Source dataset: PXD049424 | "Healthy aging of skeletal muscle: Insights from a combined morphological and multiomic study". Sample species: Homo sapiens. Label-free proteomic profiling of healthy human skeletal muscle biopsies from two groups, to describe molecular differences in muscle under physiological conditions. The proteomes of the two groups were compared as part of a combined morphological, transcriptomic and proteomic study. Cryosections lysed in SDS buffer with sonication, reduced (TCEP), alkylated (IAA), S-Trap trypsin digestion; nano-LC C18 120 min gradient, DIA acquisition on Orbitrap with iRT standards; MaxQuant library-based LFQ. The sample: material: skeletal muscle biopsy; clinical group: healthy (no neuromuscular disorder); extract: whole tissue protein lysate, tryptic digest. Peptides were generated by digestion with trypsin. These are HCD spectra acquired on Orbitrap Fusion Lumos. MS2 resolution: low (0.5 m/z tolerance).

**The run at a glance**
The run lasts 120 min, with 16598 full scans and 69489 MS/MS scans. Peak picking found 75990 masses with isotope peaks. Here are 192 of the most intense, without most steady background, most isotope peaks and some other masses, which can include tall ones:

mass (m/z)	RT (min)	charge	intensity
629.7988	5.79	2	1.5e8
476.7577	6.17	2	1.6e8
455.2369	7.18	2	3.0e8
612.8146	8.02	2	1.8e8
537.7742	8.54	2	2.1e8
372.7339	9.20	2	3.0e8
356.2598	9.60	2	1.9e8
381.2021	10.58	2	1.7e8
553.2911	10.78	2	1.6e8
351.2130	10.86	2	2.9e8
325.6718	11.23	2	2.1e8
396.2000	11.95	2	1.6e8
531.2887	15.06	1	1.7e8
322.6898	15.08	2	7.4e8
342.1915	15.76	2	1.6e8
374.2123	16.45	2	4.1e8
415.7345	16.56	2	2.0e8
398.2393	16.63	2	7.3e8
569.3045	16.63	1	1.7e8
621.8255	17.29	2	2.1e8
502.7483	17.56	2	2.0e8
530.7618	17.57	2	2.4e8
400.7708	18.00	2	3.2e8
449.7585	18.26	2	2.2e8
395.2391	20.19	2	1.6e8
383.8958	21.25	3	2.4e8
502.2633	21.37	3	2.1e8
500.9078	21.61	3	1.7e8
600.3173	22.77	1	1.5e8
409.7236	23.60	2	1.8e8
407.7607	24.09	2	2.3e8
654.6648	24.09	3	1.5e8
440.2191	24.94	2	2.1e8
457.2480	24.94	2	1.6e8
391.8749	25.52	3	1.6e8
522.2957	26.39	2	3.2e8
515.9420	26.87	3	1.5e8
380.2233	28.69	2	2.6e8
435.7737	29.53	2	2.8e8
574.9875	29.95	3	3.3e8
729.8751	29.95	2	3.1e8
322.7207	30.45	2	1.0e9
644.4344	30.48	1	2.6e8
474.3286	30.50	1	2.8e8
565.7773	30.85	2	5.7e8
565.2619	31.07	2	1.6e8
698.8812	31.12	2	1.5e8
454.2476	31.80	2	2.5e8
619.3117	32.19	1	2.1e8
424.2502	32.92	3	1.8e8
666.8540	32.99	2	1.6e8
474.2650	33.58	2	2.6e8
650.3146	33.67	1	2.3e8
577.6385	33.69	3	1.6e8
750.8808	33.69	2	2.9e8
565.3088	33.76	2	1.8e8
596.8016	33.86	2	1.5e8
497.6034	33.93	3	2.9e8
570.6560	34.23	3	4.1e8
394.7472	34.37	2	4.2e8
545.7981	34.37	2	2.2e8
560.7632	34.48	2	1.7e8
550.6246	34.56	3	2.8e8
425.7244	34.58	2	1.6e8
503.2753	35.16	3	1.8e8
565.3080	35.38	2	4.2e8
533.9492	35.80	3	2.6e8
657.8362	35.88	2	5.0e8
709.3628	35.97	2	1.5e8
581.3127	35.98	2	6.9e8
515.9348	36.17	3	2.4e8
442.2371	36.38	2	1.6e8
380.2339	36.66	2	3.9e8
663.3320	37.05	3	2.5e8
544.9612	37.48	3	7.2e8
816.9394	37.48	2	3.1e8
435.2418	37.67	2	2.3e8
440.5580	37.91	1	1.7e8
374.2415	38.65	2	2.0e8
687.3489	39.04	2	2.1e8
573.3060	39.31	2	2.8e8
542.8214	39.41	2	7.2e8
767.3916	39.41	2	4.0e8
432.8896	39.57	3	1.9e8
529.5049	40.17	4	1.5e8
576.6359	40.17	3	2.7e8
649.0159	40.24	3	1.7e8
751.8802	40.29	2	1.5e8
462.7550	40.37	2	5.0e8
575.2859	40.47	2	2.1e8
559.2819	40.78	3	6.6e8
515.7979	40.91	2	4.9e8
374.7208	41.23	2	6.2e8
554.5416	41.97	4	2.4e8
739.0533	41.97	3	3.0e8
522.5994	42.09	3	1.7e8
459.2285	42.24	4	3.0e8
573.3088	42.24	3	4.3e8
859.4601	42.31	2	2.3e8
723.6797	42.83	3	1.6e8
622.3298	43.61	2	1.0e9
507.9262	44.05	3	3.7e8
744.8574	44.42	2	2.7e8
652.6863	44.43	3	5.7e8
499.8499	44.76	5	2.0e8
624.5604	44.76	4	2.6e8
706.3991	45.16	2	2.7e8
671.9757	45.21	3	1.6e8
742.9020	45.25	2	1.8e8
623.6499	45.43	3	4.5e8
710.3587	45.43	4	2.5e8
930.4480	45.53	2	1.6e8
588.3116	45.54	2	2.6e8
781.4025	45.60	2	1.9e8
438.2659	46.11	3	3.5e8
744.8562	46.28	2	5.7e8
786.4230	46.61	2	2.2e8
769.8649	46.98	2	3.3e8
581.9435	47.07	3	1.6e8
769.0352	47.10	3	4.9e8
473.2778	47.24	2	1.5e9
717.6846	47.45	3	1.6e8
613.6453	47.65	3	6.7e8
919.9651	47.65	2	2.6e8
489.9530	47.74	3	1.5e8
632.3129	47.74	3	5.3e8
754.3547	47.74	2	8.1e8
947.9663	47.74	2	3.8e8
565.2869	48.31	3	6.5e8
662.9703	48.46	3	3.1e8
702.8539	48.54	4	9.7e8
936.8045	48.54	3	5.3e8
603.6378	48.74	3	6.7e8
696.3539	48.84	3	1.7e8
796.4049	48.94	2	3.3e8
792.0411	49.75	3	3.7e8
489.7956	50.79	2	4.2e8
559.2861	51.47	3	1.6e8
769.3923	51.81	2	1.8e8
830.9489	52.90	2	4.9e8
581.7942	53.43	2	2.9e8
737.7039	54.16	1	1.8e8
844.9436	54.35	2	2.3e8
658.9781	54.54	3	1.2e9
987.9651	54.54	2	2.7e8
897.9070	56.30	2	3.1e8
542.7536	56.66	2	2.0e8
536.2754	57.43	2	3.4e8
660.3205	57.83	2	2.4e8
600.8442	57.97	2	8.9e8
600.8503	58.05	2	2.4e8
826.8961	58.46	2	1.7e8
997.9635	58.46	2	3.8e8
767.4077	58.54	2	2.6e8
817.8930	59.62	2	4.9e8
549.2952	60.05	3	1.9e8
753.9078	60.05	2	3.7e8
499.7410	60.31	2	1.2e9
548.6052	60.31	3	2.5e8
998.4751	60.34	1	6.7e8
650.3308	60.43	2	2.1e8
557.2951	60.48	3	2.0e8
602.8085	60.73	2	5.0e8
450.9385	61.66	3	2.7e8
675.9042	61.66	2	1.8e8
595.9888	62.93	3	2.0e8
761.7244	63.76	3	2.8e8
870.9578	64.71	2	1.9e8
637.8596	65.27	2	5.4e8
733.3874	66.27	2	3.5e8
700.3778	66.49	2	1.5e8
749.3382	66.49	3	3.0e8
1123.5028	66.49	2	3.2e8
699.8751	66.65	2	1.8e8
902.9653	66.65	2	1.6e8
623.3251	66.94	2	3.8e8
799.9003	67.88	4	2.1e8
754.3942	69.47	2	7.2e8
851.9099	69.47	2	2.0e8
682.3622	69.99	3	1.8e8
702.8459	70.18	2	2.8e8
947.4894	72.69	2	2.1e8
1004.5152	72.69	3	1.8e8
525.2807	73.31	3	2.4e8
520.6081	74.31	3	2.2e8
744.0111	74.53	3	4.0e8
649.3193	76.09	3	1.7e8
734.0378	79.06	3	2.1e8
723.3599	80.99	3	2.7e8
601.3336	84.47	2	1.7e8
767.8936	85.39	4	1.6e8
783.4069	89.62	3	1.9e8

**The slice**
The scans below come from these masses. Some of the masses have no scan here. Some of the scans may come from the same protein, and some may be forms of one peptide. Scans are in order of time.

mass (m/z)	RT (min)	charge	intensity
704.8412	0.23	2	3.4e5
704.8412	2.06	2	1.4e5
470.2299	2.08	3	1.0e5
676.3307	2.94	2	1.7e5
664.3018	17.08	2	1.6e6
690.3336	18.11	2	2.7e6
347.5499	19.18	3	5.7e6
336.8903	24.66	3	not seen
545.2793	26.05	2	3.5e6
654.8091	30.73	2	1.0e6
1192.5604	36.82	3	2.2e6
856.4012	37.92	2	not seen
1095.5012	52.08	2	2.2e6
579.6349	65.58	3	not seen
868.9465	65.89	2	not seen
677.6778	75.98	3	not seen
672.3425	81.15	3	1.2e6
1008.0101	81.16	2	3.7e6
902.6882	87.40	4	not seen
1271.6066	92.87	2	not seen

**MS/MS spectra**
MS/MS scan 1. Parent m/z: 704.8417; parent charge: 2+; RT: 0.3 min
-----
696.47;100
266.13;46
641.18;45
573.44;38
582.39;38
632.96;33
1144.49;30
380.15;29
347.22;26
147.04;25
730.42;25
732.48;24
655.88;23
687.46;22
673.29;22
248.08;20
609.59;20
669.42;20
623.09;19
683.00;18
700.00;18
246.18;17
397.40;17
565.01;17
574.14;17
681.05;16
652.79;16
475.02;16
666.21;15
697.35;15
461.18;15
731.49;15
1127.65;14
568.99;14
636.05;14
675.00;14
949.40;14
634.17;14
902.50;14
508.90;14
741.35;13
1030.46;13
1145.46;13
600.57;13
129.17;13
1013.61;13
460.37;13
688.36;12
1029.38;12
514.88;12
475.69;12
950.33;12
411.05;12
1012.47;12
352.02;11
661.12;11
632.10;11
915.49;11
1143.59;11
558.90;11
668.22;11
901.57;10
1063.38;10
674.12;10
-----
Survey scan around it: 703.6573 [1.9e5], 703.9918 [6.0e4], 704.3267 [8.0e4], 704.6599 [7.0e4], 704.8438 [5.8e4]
Matched peaks: 147.04 y1 +K; 246.18 y2 +V; 347.22 y3 +T; 460.37 y4 +L; 741.35 y7 +SGH; 901.57 y8 +C[Carbamidomethyl]; 1029.38 y9 +Q; 1143.59 y10 +N; 641.18 y11(2+) +H; 669.42 y12(2+) +G; 266.13 b3 +AGH; 380.15 b4 +N; 668.22 b6 +QC[Carbamidomethyl]; 949.40 b9 +SGH; 582.39 b11(2+) +LT; 1012.47 y9-NH3; 248.08 b3-H2O; 129.17 b2 or y1-H2O
Match: AGHNQC[Carbamidomethyl]SGHLTVK
Estimated confidence: 0.99

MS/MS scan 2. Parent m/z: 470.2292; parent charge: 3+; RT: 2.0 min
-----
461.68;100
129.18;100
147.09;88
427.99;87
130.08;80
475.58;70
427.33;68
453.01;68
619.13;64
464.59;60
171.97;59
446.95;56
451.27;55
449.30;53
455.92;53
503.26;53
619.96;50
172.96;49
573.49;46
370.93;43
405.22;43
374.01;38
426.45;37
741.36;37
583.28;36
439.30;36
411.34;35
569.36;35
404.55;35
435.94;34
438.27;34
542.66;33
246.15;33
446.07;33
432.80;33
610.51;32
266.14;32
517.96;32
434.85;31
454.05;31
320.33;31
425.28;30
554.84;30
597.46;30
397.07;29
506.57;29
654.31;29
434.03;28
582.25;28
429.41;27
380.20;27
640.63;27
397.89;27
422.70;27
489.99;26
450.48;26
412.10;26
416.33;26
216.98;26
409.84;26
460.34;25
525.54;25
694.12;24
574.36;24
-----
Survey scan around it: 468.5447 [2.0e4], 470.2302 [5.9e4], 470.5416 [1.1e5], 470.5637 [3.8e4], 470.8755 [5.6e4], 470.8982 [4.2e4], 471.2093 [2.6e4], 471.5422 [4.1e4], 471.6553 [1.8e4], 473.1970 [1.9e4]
Same neutral mass as scan 1, in a different charge state, but 2 min later. Recurring here: that scan's b3, b4, b11(2+), y1, y2, y4 and y7.
Matched peaks: 147.09 y1 +K; 246.15 y2 +V; 460.34 y4 +LT; 597.46 y5 +H; 654.31 y6 +G; 741.36 y7 +S; 451.27 y8(2+) +C[Carbamidomethyl]; 640.63 y11(2+) +HNQ; 266.14 b3 +AGH; 380.20 b4 +N; 582.25 b11(2+); 129.18 b2 or y1-H2O
Match: AGHNQC[Carbamidomethyl]SGHLTVK
Estimated confidence: 0.99

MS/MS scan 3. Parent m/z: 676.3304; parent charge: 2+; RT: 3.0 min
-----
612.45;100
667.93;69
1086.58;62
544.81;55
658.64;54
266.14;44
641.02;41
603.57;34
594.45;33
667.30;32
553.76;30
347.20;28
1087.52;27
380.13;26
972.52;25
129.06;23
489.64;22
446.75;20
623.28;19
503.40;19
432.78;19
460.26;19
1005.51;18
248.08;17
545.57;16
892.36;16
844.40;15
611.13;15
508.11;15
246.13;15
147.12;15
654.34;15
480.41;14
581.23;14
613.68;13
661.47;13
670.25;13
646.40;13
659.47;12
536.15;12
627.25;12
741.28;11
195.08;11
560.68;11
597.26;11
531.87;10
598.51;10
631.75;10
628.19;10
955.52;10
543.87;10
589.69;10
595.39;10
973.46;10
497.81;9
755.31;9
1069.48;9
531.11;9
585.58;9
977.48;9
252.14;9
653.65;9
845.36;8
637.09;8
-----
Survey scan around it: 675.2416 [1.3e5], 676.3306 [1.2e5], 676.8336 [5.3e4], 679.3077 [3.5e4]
Compared with scan 2, the neutral mass is about 57.02 Da lighter. Shared peaks include scan 2's b3, b4, y1, y2, y4, y5 and y6. Shifted by that mass, divided by the ion's charge: scan 2's b11(2+) to 553.76, y11(2+) to 612.45.
Matched peaks: 147.12 y1 +K; 246.13 y2 +V; 347.20 y3 +T; 460.26 y4 +L; 597.26 y5 +H; 654.34 y6 +G; 844.40 y8 +CS; 972.52 y9 +Q; 1086.58 y10 +N; 543.87 y10(2+); 612.45 y11(2+) +H; 641.02 y12(2+) +G; 129.06 b2 +AG; 266.14 b3 +H; 380.13 b4 +N; 508.11 b5 +Q; 611.13 b6 +C; 755.31 b8 +SG; 892.36 b9 +H; 1005.51 b10 +L; 553.76 b11(2+) +T; 1069.48 y10-NH3; 248.08 b3-H2O; 670.25 a7; 977.48 a10; 603.57 b12(2+) or y11-H2O(2+); 667.30 prec-H2O(2+); 845.36 y8 M+1; 973.46 y9 M+1; 1087.52 y10 M+1
Match: AGHNQCSGHLTVK
Estimated confidence: 0.99

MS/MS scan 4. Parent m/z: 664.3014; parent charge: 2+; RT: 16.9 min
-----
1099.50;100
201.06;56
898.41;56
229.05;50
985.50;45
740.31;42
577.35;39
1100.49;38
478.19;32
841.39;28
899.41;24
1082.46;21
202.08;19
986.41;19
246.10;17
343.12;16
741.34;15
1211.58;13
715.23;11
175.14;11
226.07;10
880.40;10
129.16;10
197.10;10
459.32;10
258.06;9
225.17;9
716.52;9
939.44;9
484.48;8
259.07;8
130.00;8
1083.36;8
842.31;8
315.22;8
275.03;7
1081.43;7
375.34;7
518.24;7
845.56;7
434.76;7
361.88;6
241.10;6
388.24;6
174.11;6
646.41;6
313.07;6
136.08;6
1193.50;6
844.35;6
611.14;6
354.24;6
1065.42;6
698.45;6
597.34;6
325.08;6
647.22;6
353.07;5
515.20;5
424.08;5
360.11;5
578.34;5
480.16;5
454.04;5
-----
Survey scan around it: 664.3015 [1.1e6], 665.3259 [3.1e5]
Matched peaks: 175.14 y1 +R; 246.10 y2 +A; 375.34 y3 +E; 478.19 y4 +C; 577.35 y5 +V; 740.31 y6 +Y; 841.39 y7 +T; 898.41 y8 +G; 985.50 y9 +S; 1099.50 y10 +N; 229.05 b2 +VE; 343.12 b3 +N; 1082.46 b10; 880.40 y8-H2O; 1081.43 y10-H2O; 1211.58 y11-NH3; 325.08 b3-H2O; 1065.42 b10-NH3; 201.06 a2; 315.22 a3; 459.32 a5; 136.08 immonium Y; 578.34 y5 M+1; 741.34 y6 M+1; 842.31 y7 M+1; 899.41 y8 M+1; 986.41 y9 M+1; 1083.36 b10 M+1; 1100.49 y10 M+1
Match: VENSGTYVCEAR
Estimated confidence: 0.99

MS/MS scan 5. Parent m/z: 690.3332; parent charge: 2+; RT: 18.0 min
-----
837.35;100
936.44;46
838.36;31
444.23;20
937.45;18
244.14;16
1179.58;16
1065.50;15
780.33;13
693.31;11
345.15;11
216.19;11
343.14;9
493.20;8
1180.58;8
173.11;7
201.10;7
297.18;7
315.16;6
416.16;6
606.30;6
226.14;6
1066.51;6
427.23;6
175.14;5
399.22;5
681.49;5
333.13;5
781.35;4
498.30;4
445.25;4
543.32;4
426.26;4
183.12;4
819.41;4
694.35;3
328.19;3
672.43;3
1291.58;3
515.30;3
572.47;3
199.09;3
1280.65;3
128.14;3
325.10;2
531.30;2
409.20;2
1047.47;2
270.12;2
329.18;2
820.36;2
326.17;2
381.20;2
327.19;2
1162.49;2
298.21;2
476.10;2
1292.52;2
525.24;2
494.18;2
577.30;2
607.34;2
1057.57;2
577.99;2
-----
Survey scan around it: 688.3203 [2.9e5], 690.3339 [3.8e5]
Matched peaks: 175.14 y1 +R; 333.13 y3 +SA; 493.20 y4 +C[Carbamidomethyl]; 606.30 y5 +I; 693.31 y6 +S; 780.33 y7 +S; 837.35 y8 +G; 936.44 y9 +V; 1065.50 y10 +E; 1179.58 y11 +N; 1280.65 y12 +T; 201.10 b2 +VT; 444.23 b4 +NE; 543.32 b5 +V; 819.41 y8-H2O; 1162.49 y11-NH3; 183.12 b2-H2O; 297.18 b3-H2O; 426.26 b4-H2O; 427.23 b4-NH3; 525.24 b5-H2O; 173.11 a2; 416.16 a4; 515.30 a5; 681.49 prec-H2O(2+); 445.25 b4 M+1; 494.18 y4 M+1; 607.34 y5 M+1; 694.35 y6 M+1; 781.35 y7 M+1; 838.36 y8 M+1; 937.45 y9 M+1; 1066.51 y10 M+1; 1180.58 y11 M+1
Match: VTNEVGSSIC[Carbamidomethyl]SAR
Estimated confidence: 0.99

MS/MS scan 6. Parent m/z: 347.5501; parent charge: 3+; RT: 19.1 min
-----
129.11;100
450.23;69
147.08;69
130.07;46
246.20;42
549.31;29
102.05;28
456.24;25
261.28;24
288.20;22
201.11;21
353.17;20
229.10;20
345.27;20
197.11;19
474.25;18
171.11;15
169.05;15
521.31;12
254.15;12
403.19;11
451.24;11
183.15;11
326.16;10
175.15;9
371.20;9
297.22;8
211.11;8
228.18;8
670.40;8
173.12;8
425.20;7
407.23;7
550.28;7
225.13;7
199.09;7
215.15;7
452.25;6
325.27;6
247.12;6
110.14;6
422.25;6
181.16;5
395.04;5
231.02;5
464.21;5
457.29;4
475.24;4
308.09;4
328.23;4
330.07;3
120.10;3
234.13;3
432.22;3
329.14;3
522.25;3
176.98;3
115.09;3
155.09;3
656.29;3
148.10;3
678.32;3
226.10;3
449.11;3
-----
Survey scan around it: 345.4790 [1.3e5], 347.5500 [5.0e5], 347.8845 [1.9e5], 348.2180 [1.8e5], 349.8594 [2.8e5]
Matched peaks: 147.08 y1 +K; 246.20 y2 +V; 345.27 y3 +V; 474.25 y4 +E; 670.40 y6 +PV; 371.20 b3 +ELK; 129.11 y1-H2O; 228.18 y2-H2O; 225.13 b2-H2O; 353.17 b3-H2O; 450.23 b4-H2O; 549.31 b5-H2O; 102.05 a1; 215.15 a2; 456.24 y8(2+) or y4-H2O; 451.24 b4-H2O M+1; 475.24 y4 M+1; 550.28 b5-H2O M+1
Match: ELKPVEVVK
Estimated confidence: 0.99

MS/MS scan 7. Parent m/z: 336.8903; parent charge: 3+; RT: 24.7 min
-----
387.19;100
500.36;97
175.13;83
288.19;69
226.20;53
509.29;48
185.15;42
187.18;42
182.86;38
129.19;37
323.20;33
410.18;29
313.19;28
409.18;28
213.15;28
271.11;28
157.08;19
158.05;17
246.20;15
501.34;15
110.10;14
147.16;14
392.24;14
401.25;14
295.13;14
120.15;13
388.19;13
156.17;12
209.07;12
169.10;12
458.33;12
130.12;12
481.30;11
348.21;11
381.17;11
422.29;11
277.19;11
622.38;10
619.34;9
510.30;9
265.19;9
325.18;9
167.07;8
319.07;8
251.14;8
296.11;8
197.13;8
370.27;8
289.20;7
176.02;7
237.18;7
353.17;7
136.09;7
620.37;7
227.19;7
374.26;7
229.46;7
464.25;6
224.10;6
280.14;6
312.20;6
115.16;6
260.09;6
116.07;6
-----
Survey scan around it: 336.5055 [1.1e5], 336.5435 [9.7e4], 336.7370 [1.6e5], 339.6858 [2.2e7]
Matched peaks: 175.13 y1 +R; 288.19 y2 +L; 387.19 y3 +V; 500.36 y4 +L; 251.14 y4(2+); 226.20 b2 +KP; 313.19 b3 +S; 410.18 b4 +P; 509.29 b5 +V; 622.38 b6 +L; 370.27 y3-NH3; 295.13 b3-H2O; 246.20 b5-H2O(2+); 157.08 y1-H2O or b3(2+); 392.24 y7(2+) or b4-H2O; 388.19 y3 M+1; 501.34 y4 M+1; 510.30 b5 M+1
Match: KPSPVLVLR
Estimated confidence: 0.99

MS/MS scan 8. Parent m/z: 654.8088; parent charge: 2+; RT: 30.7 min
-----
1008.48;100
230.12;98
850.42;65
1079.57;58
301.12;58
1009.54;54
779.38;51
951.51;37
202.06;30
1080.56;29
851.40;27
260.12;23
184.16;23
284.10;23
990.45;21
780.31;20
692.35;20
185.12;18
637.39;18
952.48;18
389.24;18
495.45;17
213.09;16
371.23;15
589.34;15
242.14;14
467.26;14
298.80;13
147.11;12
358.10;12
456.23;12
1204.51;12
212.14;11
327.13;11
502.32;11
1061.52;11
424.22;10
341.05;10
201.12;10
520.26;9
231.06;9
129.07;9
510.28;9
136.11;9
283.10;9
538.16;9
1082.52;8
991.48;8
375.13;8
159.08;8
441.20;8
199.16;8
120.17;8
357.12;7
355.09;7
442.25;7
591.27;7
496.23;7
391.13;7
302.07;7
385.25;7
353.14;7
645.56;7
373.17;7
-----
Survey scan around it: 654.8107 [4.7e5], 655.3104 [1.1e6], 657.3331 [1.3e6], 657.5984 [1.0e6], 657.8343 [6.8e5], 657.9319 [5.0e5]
Matched peaks: 147.11 y1 +K; 260.12 y2 +L; 389.24 y3 +E; 502.32 y4 +I; 589.34 y5 +S; 692.35 y6 +C; 779.38 y7 +S; 850.42 y8 +A; 951.51 y9 +T; 1008.48 y10 +G; 1079.57 y11 +A; 230.12 b2 +ND; 301.12 b3 +A; 358.10 b4 +G; 129.07 y1-H2O; 242.14 y2-H2O; 371.23 y3-H2O; 990.45 y10-H2O; 1061.52 y11-H2O; 212.14 b2-H2O; 213.09 b2-NH3; 283.10 b3-H2O; 284.10 b3-NH3; 341.05 b4-NH3; 441.20 b5-H2O; 202.06 a2; 780.31 y7 M+1; 851.40 y8 M+1; 952.48 y9 M+1; 1009.54 y10 M+1; 1080.56 y11 M+1
Match: NDAGTASCSIELK
Estimated confidence: 0.99

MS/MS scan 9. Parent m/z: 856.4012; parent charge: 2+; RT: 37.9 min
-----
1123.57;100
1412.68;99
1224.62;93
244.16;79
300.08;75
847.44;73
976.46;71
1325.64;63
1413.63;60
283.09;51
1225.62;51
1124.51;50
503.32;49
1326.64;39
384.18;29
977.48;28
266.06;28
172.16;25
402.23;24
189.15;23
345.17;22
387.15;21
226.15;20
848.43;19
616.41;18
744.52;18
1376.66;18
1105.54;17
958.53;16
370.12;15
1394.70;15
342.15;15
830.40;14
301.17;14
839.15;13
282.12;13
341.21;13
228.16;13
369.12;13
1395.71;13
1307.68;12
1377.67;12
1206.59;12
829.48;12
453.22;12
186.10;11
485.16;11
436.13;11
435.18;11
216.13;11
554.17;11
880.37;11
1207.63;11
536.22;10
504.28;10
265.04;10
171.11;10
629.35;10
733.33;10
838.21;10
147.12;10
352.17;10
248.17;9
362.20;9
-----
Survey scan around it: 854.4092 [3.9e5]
Matched peaks: 147.12 y1 +K; 244.16 y2 +P; 345.17 y3 +T; 402.23 y4 +G; 503.32 y5 +T; 616.41 y6 +I; 744.52 y7 +Q; 976.46 y9 +EC; 1123.57 y10 +F; 1224.62 y11 +T; 1325.64 y12 +T; 1412.68 y13 +S; 172.16 b2 +NG; 300.08 b3 +Q; 387.15 b4 +S; 226.15 y2-H2O; 384.18 y4-H2O; 830.40 y8-NH3; 1105.54 y10-H2O; 1206.59 y11-H2O; 1307.68 y12-H2O; 1394.70 y13-H2O; 282.12 b3-H2O; 283.09 b3-NH3; 369.12 b4-H2O; 370.12 b4-NH3; 504.28 y5 M+1; 977.48 y9 M+1; 1124.51 y10 M+1; 1207.63 y11-H2O M+1; 1225.62 y11 M+1; 1326.64 y12 M+1; 1395.71 y13-H2O M+1; 1413.63 y13 M+1
Match: NGQSTTFECQITGTPK
Estimated confidence: 0.99

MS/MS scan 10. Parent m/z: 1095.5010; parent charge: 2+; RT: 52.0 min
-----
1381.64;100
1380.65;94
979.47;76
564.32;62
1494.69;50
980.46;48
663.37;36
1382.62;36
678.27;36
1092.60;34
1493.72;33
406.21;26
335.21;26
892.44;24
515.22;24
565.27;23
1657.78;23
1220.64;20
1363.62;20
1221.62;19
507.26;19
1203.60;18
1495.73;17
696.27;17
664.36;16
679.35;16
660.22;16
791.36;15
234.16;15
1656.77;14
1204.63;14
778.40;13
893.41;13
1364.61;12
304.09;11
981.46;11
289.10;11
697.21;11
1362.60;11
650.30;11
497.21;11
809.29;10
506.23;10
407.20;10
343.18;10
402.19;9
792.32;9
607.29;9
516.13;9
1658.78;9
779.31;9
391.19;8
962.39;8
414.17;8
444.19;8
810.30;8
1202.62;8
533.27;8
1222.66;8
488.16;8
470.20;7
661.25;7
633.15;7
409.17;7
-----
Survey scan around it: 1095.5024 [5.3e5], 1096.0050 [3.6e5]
Matched peaks: 234.16 y2 +SK; 335.21 y3 +T; 406.21 y4 +A; 507.26 y5 +T; 564.32 y6 +G; 663.37 y7 +V; 778.40 y8 +D; 892.44 y9 +N; 979.47 y10 +S; 1092.60 y11 +L; 1220.64 y12 +Q; 1380.65 y13 +C[Carbamidomethyl]; 1493.72 y14 +I; 1656.77 y15 +Y; 533.27 b6; 696.27 b7 +Y; 809.29 b8 +I; 962.39 y10-NH3; 1202.62 y12-H2O; 1203.60 y12-NH3; 1362.60 y13-H2O; 1363.62 y13-NH3; 414.17 b5-H2O; 515.22 b6-H2O; 678.27 b7-H2O; 791.36 b8-H2O; 407.20 y4 M+1; 516.13 b6-H2O M+1; 565.27 y6 M+1; 664.36 y7 M+1; 679.35 b7-H2O M+1; 779.31 y8 M+1; 792.32 b8-H2O M+1; 893.41 y9 M+1; 980.46 y10 M+1; 1204.63 y12-NH3 M+1; 1221.62 y12 M+1; 1364.61 y13-NH3 M+1; 1381.64 y13 M+1
Match: ATDSGTYIC[Carbamidomethyl]QLSNDVGTATSK picked at isotope +1
Estimated confidence: 0.75
Other contenders: ATDSGTYIC[Carbamidomethyl]Q[Deamidated]LSNDVGTATSK, probability 0.10; anything else, probability 0.15
A deamidated peptide is hard to tell from a heavier isotope of the unmodified one.

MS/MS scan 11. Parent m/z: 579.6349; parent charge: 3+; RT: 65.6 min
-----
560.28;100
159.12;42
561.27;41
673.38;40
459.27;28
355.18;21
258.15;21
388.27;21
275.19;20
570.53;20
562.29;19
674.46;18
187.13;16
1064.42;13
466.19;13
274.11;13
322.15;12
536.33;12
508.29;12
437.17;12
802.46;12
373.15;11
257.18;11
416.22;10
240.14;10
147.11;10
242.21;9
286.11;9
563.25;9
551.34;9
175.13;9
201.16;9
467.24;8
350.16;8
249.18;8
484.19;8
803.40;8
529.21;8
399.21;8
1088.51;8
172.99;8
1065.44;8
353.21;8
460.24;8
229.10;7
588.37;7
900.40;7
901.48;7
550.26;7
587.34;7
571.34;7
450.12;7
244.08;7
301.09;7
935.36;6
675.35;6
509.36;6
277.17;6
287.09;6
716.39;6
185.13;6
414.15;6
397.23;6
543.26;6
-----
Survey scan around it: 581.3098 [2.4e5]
Matched peaks: 147.11 y1 +K; 275.19 y2 +Q; 388.27 y3 +I; 459.27 y4 +A; 560.28 y5 +T; 673.38 y6 +I; 802.46 y7 +E; 1088.51 y10 +DGN; 187.13 b2 +VS; 373.15 b3 +W; 536.33 b4 +Y; 935.36 b8; 1064.42 b9 +E; 257.18 y2-H2O; 258.15 y2-NH3; 543.26 y5-NH3; 355.18 b3-H2O; 508.29 a4; 159.12 immonium W; 460.24 y4 M+1; 561.27 y5 M+1; 674.46 y6 M+1; 1065.44 b9 M+1
Match: VSWYLDGNEITAIQK
Estimated confidence: 0.99

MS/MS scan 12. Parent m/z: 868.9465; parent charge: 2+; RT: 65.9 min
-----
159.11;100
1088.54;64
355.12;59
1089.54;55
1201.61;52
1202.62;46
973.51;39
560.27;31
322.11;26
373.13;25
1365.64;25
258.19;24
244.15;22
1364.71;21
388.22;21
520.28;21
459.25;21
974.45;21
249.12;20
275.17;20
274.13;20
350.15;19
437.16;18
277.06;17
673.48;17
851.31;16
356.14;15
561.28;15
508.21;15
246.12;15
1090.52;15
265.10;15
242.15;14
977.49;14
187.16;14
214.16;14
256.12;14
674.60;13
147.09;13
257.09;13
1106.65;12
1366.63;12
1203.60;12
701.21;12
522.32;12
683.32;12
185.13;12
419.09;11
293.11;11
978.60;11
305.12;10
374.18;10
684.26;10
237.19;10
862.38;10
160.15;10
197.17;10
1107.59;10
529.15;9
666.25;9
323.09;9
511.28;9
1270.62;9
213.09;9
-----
Same neutral mass as scan 11, at another charge and at about the same time. Recurring here: scan 11's b3, y1, y2, y3, y4, y5, y6 and y10.
Matched peaks: 147.09 y1 +K; 275.17 y2 +Q; 388.22 y3 +I; 459.25 y4 +A; 560.27 y5 +T; 673.48 y6 +I; 973.51 y9 +GNE; 1088.54 y10 +D; 1201.61 y11 +L; 1364.71 y12 +Y; 187.16 b2 +VS; 373.13 b3 +W; 355.12 b3-H2O; 508.21 a4; 356.14 b3-H2O M+1; 561.28 y5 M+1; 974.45 y9 M+1; 1089.54 y10 M+1; 1202.62 y11 M+1
Match: VSWYLDGNEITAIQK
Estimated confidence: 0.99

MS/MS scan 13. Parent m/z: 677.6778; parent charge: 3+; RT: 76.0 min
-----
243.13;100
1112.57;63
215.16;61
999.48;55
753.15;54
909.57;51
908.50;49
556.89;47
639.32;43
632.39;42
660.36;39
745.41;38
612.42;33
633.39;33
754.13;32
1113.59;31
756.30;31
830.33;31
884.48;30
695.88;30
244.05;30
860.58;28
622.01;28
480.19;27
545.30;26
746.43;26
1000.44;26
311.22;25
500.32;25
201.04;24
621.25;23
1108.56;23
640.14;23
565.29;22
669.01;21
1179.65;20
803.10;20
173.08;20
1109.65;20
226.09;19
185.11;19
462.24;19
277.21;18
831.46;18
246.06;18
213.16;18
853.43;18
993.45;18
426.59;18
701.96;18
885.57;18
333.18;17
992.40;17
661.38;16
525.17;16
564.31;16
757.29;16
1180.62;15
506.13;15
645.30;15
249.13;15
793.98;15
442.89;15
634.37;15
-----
Matched peaks: 246.06 y2 +VK; 545.30 y5 +GIE; 632.39 y6 +S; 745.41 y7 +L; 908.50 y8 +Y; 1108.56 y10 +SL; 1179.65 y11 +A; 249.13 b2 +M[Oxidation]T; 525.17 b4 +FE; 639.32 b5 +N; 621.25 b5-H2O; 992.40 b9-H2O; 884.48 b16-H2O(2+); 1109.65 y10 M+1; 1180.62 y11 M+1
Match: M[Oxidation]TFENNVASLYLSGIEVK
Estimated confidence: 0.99

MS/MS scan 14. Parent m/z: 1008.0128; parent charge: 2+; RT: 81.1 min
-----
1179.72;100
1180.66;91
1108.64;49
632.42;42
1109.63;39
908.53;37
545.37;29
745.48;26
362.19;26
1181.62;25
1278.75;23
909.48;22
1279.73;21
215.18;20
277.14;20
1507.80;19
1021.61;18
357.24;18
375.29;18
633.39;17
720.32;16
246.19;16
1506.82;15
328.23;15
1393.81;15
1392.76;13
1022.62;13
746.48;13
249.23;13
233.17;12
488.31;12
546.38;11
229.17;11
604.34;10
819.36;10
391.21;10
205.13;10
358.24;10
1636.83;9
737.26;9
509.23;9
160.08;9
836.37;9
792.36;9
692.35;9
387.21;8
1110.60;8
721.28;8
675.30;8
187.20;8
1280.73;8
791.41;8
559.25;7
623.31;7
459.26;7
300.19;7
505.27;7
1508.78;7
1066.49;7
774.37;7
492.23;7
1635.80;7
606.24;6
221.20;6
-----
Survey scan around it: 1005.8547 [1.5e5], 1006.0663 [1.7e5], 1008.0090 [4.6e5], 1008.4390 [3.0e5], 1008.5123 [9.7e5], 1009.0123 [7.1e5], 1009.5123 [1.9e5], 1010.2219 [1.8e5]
Relative to scan 13, this peptide measures about 16.00 Da lighter. Shared peaks include that scan's y2, y5, y6, y7, y8, y10 and y11. Shifted by that mass: scan 13's b2 to 233.17, b4 to 509.23, b5 to 623.31.
Matched peaks: 246.19 y2 +VK; 375.29 y3 +E; 488.31 y4 +I; 545.37 y5 +G; 632.42 y6 +S; 745.48 y7 +L; 908.53 y8 +Y; 1021.61 y9 +L; 1108.64 y10 +S; 1179.72 y11 +A; 1278.75 y12 +V; 1392.76 y13 +N; 1506.82 y14 +N; 1635.80 y15 +E; 233.17 b2 +MT; 509.23 b4 +FE; 623.31 b5 +N; 737.26 b6 +N; 836.37 b7 +V; 229.17 y2-NH3; 357.24 y3-H2O; 215.18 b2-H2O; 362.19 b3-H2O; 492.23 b4-NH3; 606.24 b5-NH3; 720.32 b6-NH3; 819.36 b7-NH3; 205.13 a2; 546.38 y5 M+1; 633.39 y6 M+1; 721.28 b6-NH3 M+1; 746.48 y7 M+1; 909.48 y8 M+1; 1022.62 y9 M+1; 1109.63 y10 M+1; 1180.66 y11 M+1; 1279.73 y12 M+1
Match: MTFENNVASLYLSGIEVK
Estimated confidence: 0.99

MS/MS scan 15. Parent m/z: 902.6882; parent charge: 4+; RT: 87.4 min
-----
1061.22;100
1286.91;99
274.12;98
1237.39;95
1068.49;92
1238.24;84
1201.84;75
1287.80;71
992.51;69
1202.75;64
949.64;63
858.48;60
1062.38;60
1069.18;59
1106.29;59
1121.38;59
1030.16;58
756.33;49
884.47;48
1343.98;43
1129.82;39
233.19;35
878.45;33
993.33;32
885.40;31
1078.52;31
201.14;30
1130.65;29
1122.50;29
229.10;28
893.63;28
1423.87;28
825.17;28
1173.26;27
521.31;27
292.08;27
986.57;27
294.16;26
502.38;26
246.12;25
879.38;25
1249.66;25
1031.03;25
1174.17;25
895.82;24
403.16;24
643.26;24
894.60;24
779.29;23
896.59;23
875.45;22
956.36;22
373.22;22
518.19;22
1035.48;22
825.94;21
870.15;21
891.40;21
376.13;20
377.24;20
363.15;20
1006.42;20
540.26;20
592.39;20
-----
Matched peaks: 363.15 y3 +SEK; 521.31 y5 +SA; 891.40 y8 +QEI; 1006.42 y9 +D; 1121.38 y10 +D; 1249.66 y11 +K; 956.36 y16(2+); 1129.82 y19(2+) +HPI; 1201.84 y21(2+) +GS; 1237.39 y22(2+) +A; 1286.91 y23(2+) +V; 858.48 y23(3+); 1343.98 y24(2+) +I; 1423.87 y25(2+) +C[Carbamidomethyl]; 1068.49 y28(3+) +DLE; 292.08 b3 +GSF; 1035.48 b9; 274.12 b3-H2O; 992.51 b26(3+) or y26(3+); 1030.16 b27(3+) or y27(3+); 1106.29 y29(3+) or b20(2+); 1122.50 y10 M+1
Match: GSFIDLEC[Carbamidomethyl]IVAGSHPISIQ[Deamidated]WFKDDQEISASEK
Estimated confidence: 0.50
Other contenders: GSFIDLEC[Carbamidomethyl]IVAGSHPISIQWFKDDQEISASEK picked at isotope +1, probability 0.35; anything else, probability 0.15
A deamidated peptide is hard to tell from a heavier isotope of the unmodified one.

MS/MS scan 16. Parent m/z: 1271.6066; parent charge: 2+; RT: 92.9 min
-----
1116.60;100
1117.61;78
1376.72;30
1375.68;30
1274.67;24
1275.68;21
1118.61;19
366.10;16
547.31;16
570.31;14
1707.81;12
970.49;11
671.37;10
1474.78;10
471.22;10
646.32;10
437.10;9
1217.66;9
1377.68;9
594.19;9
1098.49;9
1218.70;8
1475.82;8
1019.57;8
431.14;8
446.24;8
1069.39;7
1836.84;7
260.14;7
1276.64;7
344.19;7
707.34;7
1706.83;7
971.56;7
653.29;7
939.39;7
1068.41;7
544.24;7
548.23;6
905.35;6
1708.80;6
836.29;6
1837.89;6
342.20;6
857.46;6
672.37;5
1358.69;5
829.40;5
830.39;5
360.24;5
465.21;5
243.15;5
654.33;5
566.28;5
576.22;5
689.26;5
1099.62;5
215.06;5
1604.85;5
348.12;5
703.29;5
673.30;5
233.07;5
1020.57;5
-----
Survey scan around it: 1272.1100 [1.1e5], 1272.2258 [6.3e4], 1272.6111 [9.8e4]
Matched peaks: 260.14 y2 +LK; 446.24 y3 +W; 547.31 y4 +T; 646.32 y5 +V; 1019.57 y8 +PFE; 1116.60 y9 +P; 1217.66 y10 +T; 1274.67 y11 +G; 1375.68 y12 +T; 1474.78 y13 +V; 1706.83 y15 +CE; 366.10 b3 +YSD; 465.21 b4 +V; 594.19 b5 +E; 707.34 b6 +L; 836.29 b7 +E; 939.39 b8 +C; 1068.41 b9 +E; 243.15 y2-NH3; 1098.49 y9-H2O; 1358.69 y12-NH3; 233.07 b2-H2O; 348.12 b3-H2O; 576.22 b5-H2O; 689.26 b6-H2O; 437.10 a4; 566.28 a5; 548.23 y4 M+1; 1020.57 y8 M+1; 1117.61 y9 M+1; 1218.70 y10 M+1; 1275.68 y11 M+1; 1376.72 y12 M+1; 1475.82 y13 M+1
Match: YSDVELECEVTGTPPFEVTWLK
Estimated confidence: 0.99

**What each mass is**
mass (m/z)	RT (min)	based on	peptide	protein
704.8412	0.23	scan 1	AGHNQC[Carbamidomethyl]SGHLTVK	TTN
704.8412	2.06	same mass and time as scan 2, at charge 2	AGHNQC[Carbamidomethyl]SGHLTVK	TTN
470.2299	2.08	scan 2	AGHNQC[Carbamidomethyl]SGHLTVK	TTN
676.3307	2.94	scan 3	AGHNQCSGHLTVK	TTN
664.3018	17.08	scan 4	VENSGTYVCEAR	TTN
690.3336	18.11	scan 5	VTNEVGSSIC[Carbamidomethyl]SAR	TTN
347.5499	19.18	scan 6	ELKPVEVVK	TTN
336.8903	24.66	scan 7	KPSPVLVLR	TTN
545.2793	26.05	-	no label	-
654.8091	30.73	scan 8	NDAGTASCSIELK	TTN
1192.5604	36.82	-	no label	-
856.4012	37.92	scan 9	NGQSTTFECQITGTPK	TTN
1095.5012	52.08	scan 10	ATDSGTYIC[Carbamidomethyl]QLSNDVGTATSK picked at isotope +1 (uncertain)	TTN
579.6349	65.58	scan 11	VSWYLDGNEITAIQK	TTN
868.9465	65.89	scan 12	VSWYLDGNEITAIQK	TTN
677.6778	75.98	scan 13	M[Oxidation]TFENNVASLYLSGIEVK	TTN
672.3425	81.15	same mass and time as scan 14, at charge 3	MTFENNVASLYLSGIEVK	TTN
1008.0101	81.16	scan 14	MTFENNVASLYLSGIEVK	TTN
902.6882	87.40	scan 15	GSFIDLEC[Carbamidomethyl]IVAGSHPISIQ[Deamidated]WFKDDQEISASEK (uncertain)	TTN
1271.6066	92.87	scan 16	YSDVELECEVTGTPPFEVTWLK	TTN

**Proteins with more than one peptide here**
- Scans 1, 2, 3, 4, 5, 6, 7, 8, 9, 10, 11, 12, 13, 14, 15 and 16: 12 peptides of Titin (TTN, Q8WZ42). These scans cover residues 5394-5406, 5461-5478, 5616-5647, 5680-5692, 5759-5779, 5793-5817, 5820-5834, 5853-5877 and 5887-5917 of its 34350 residues.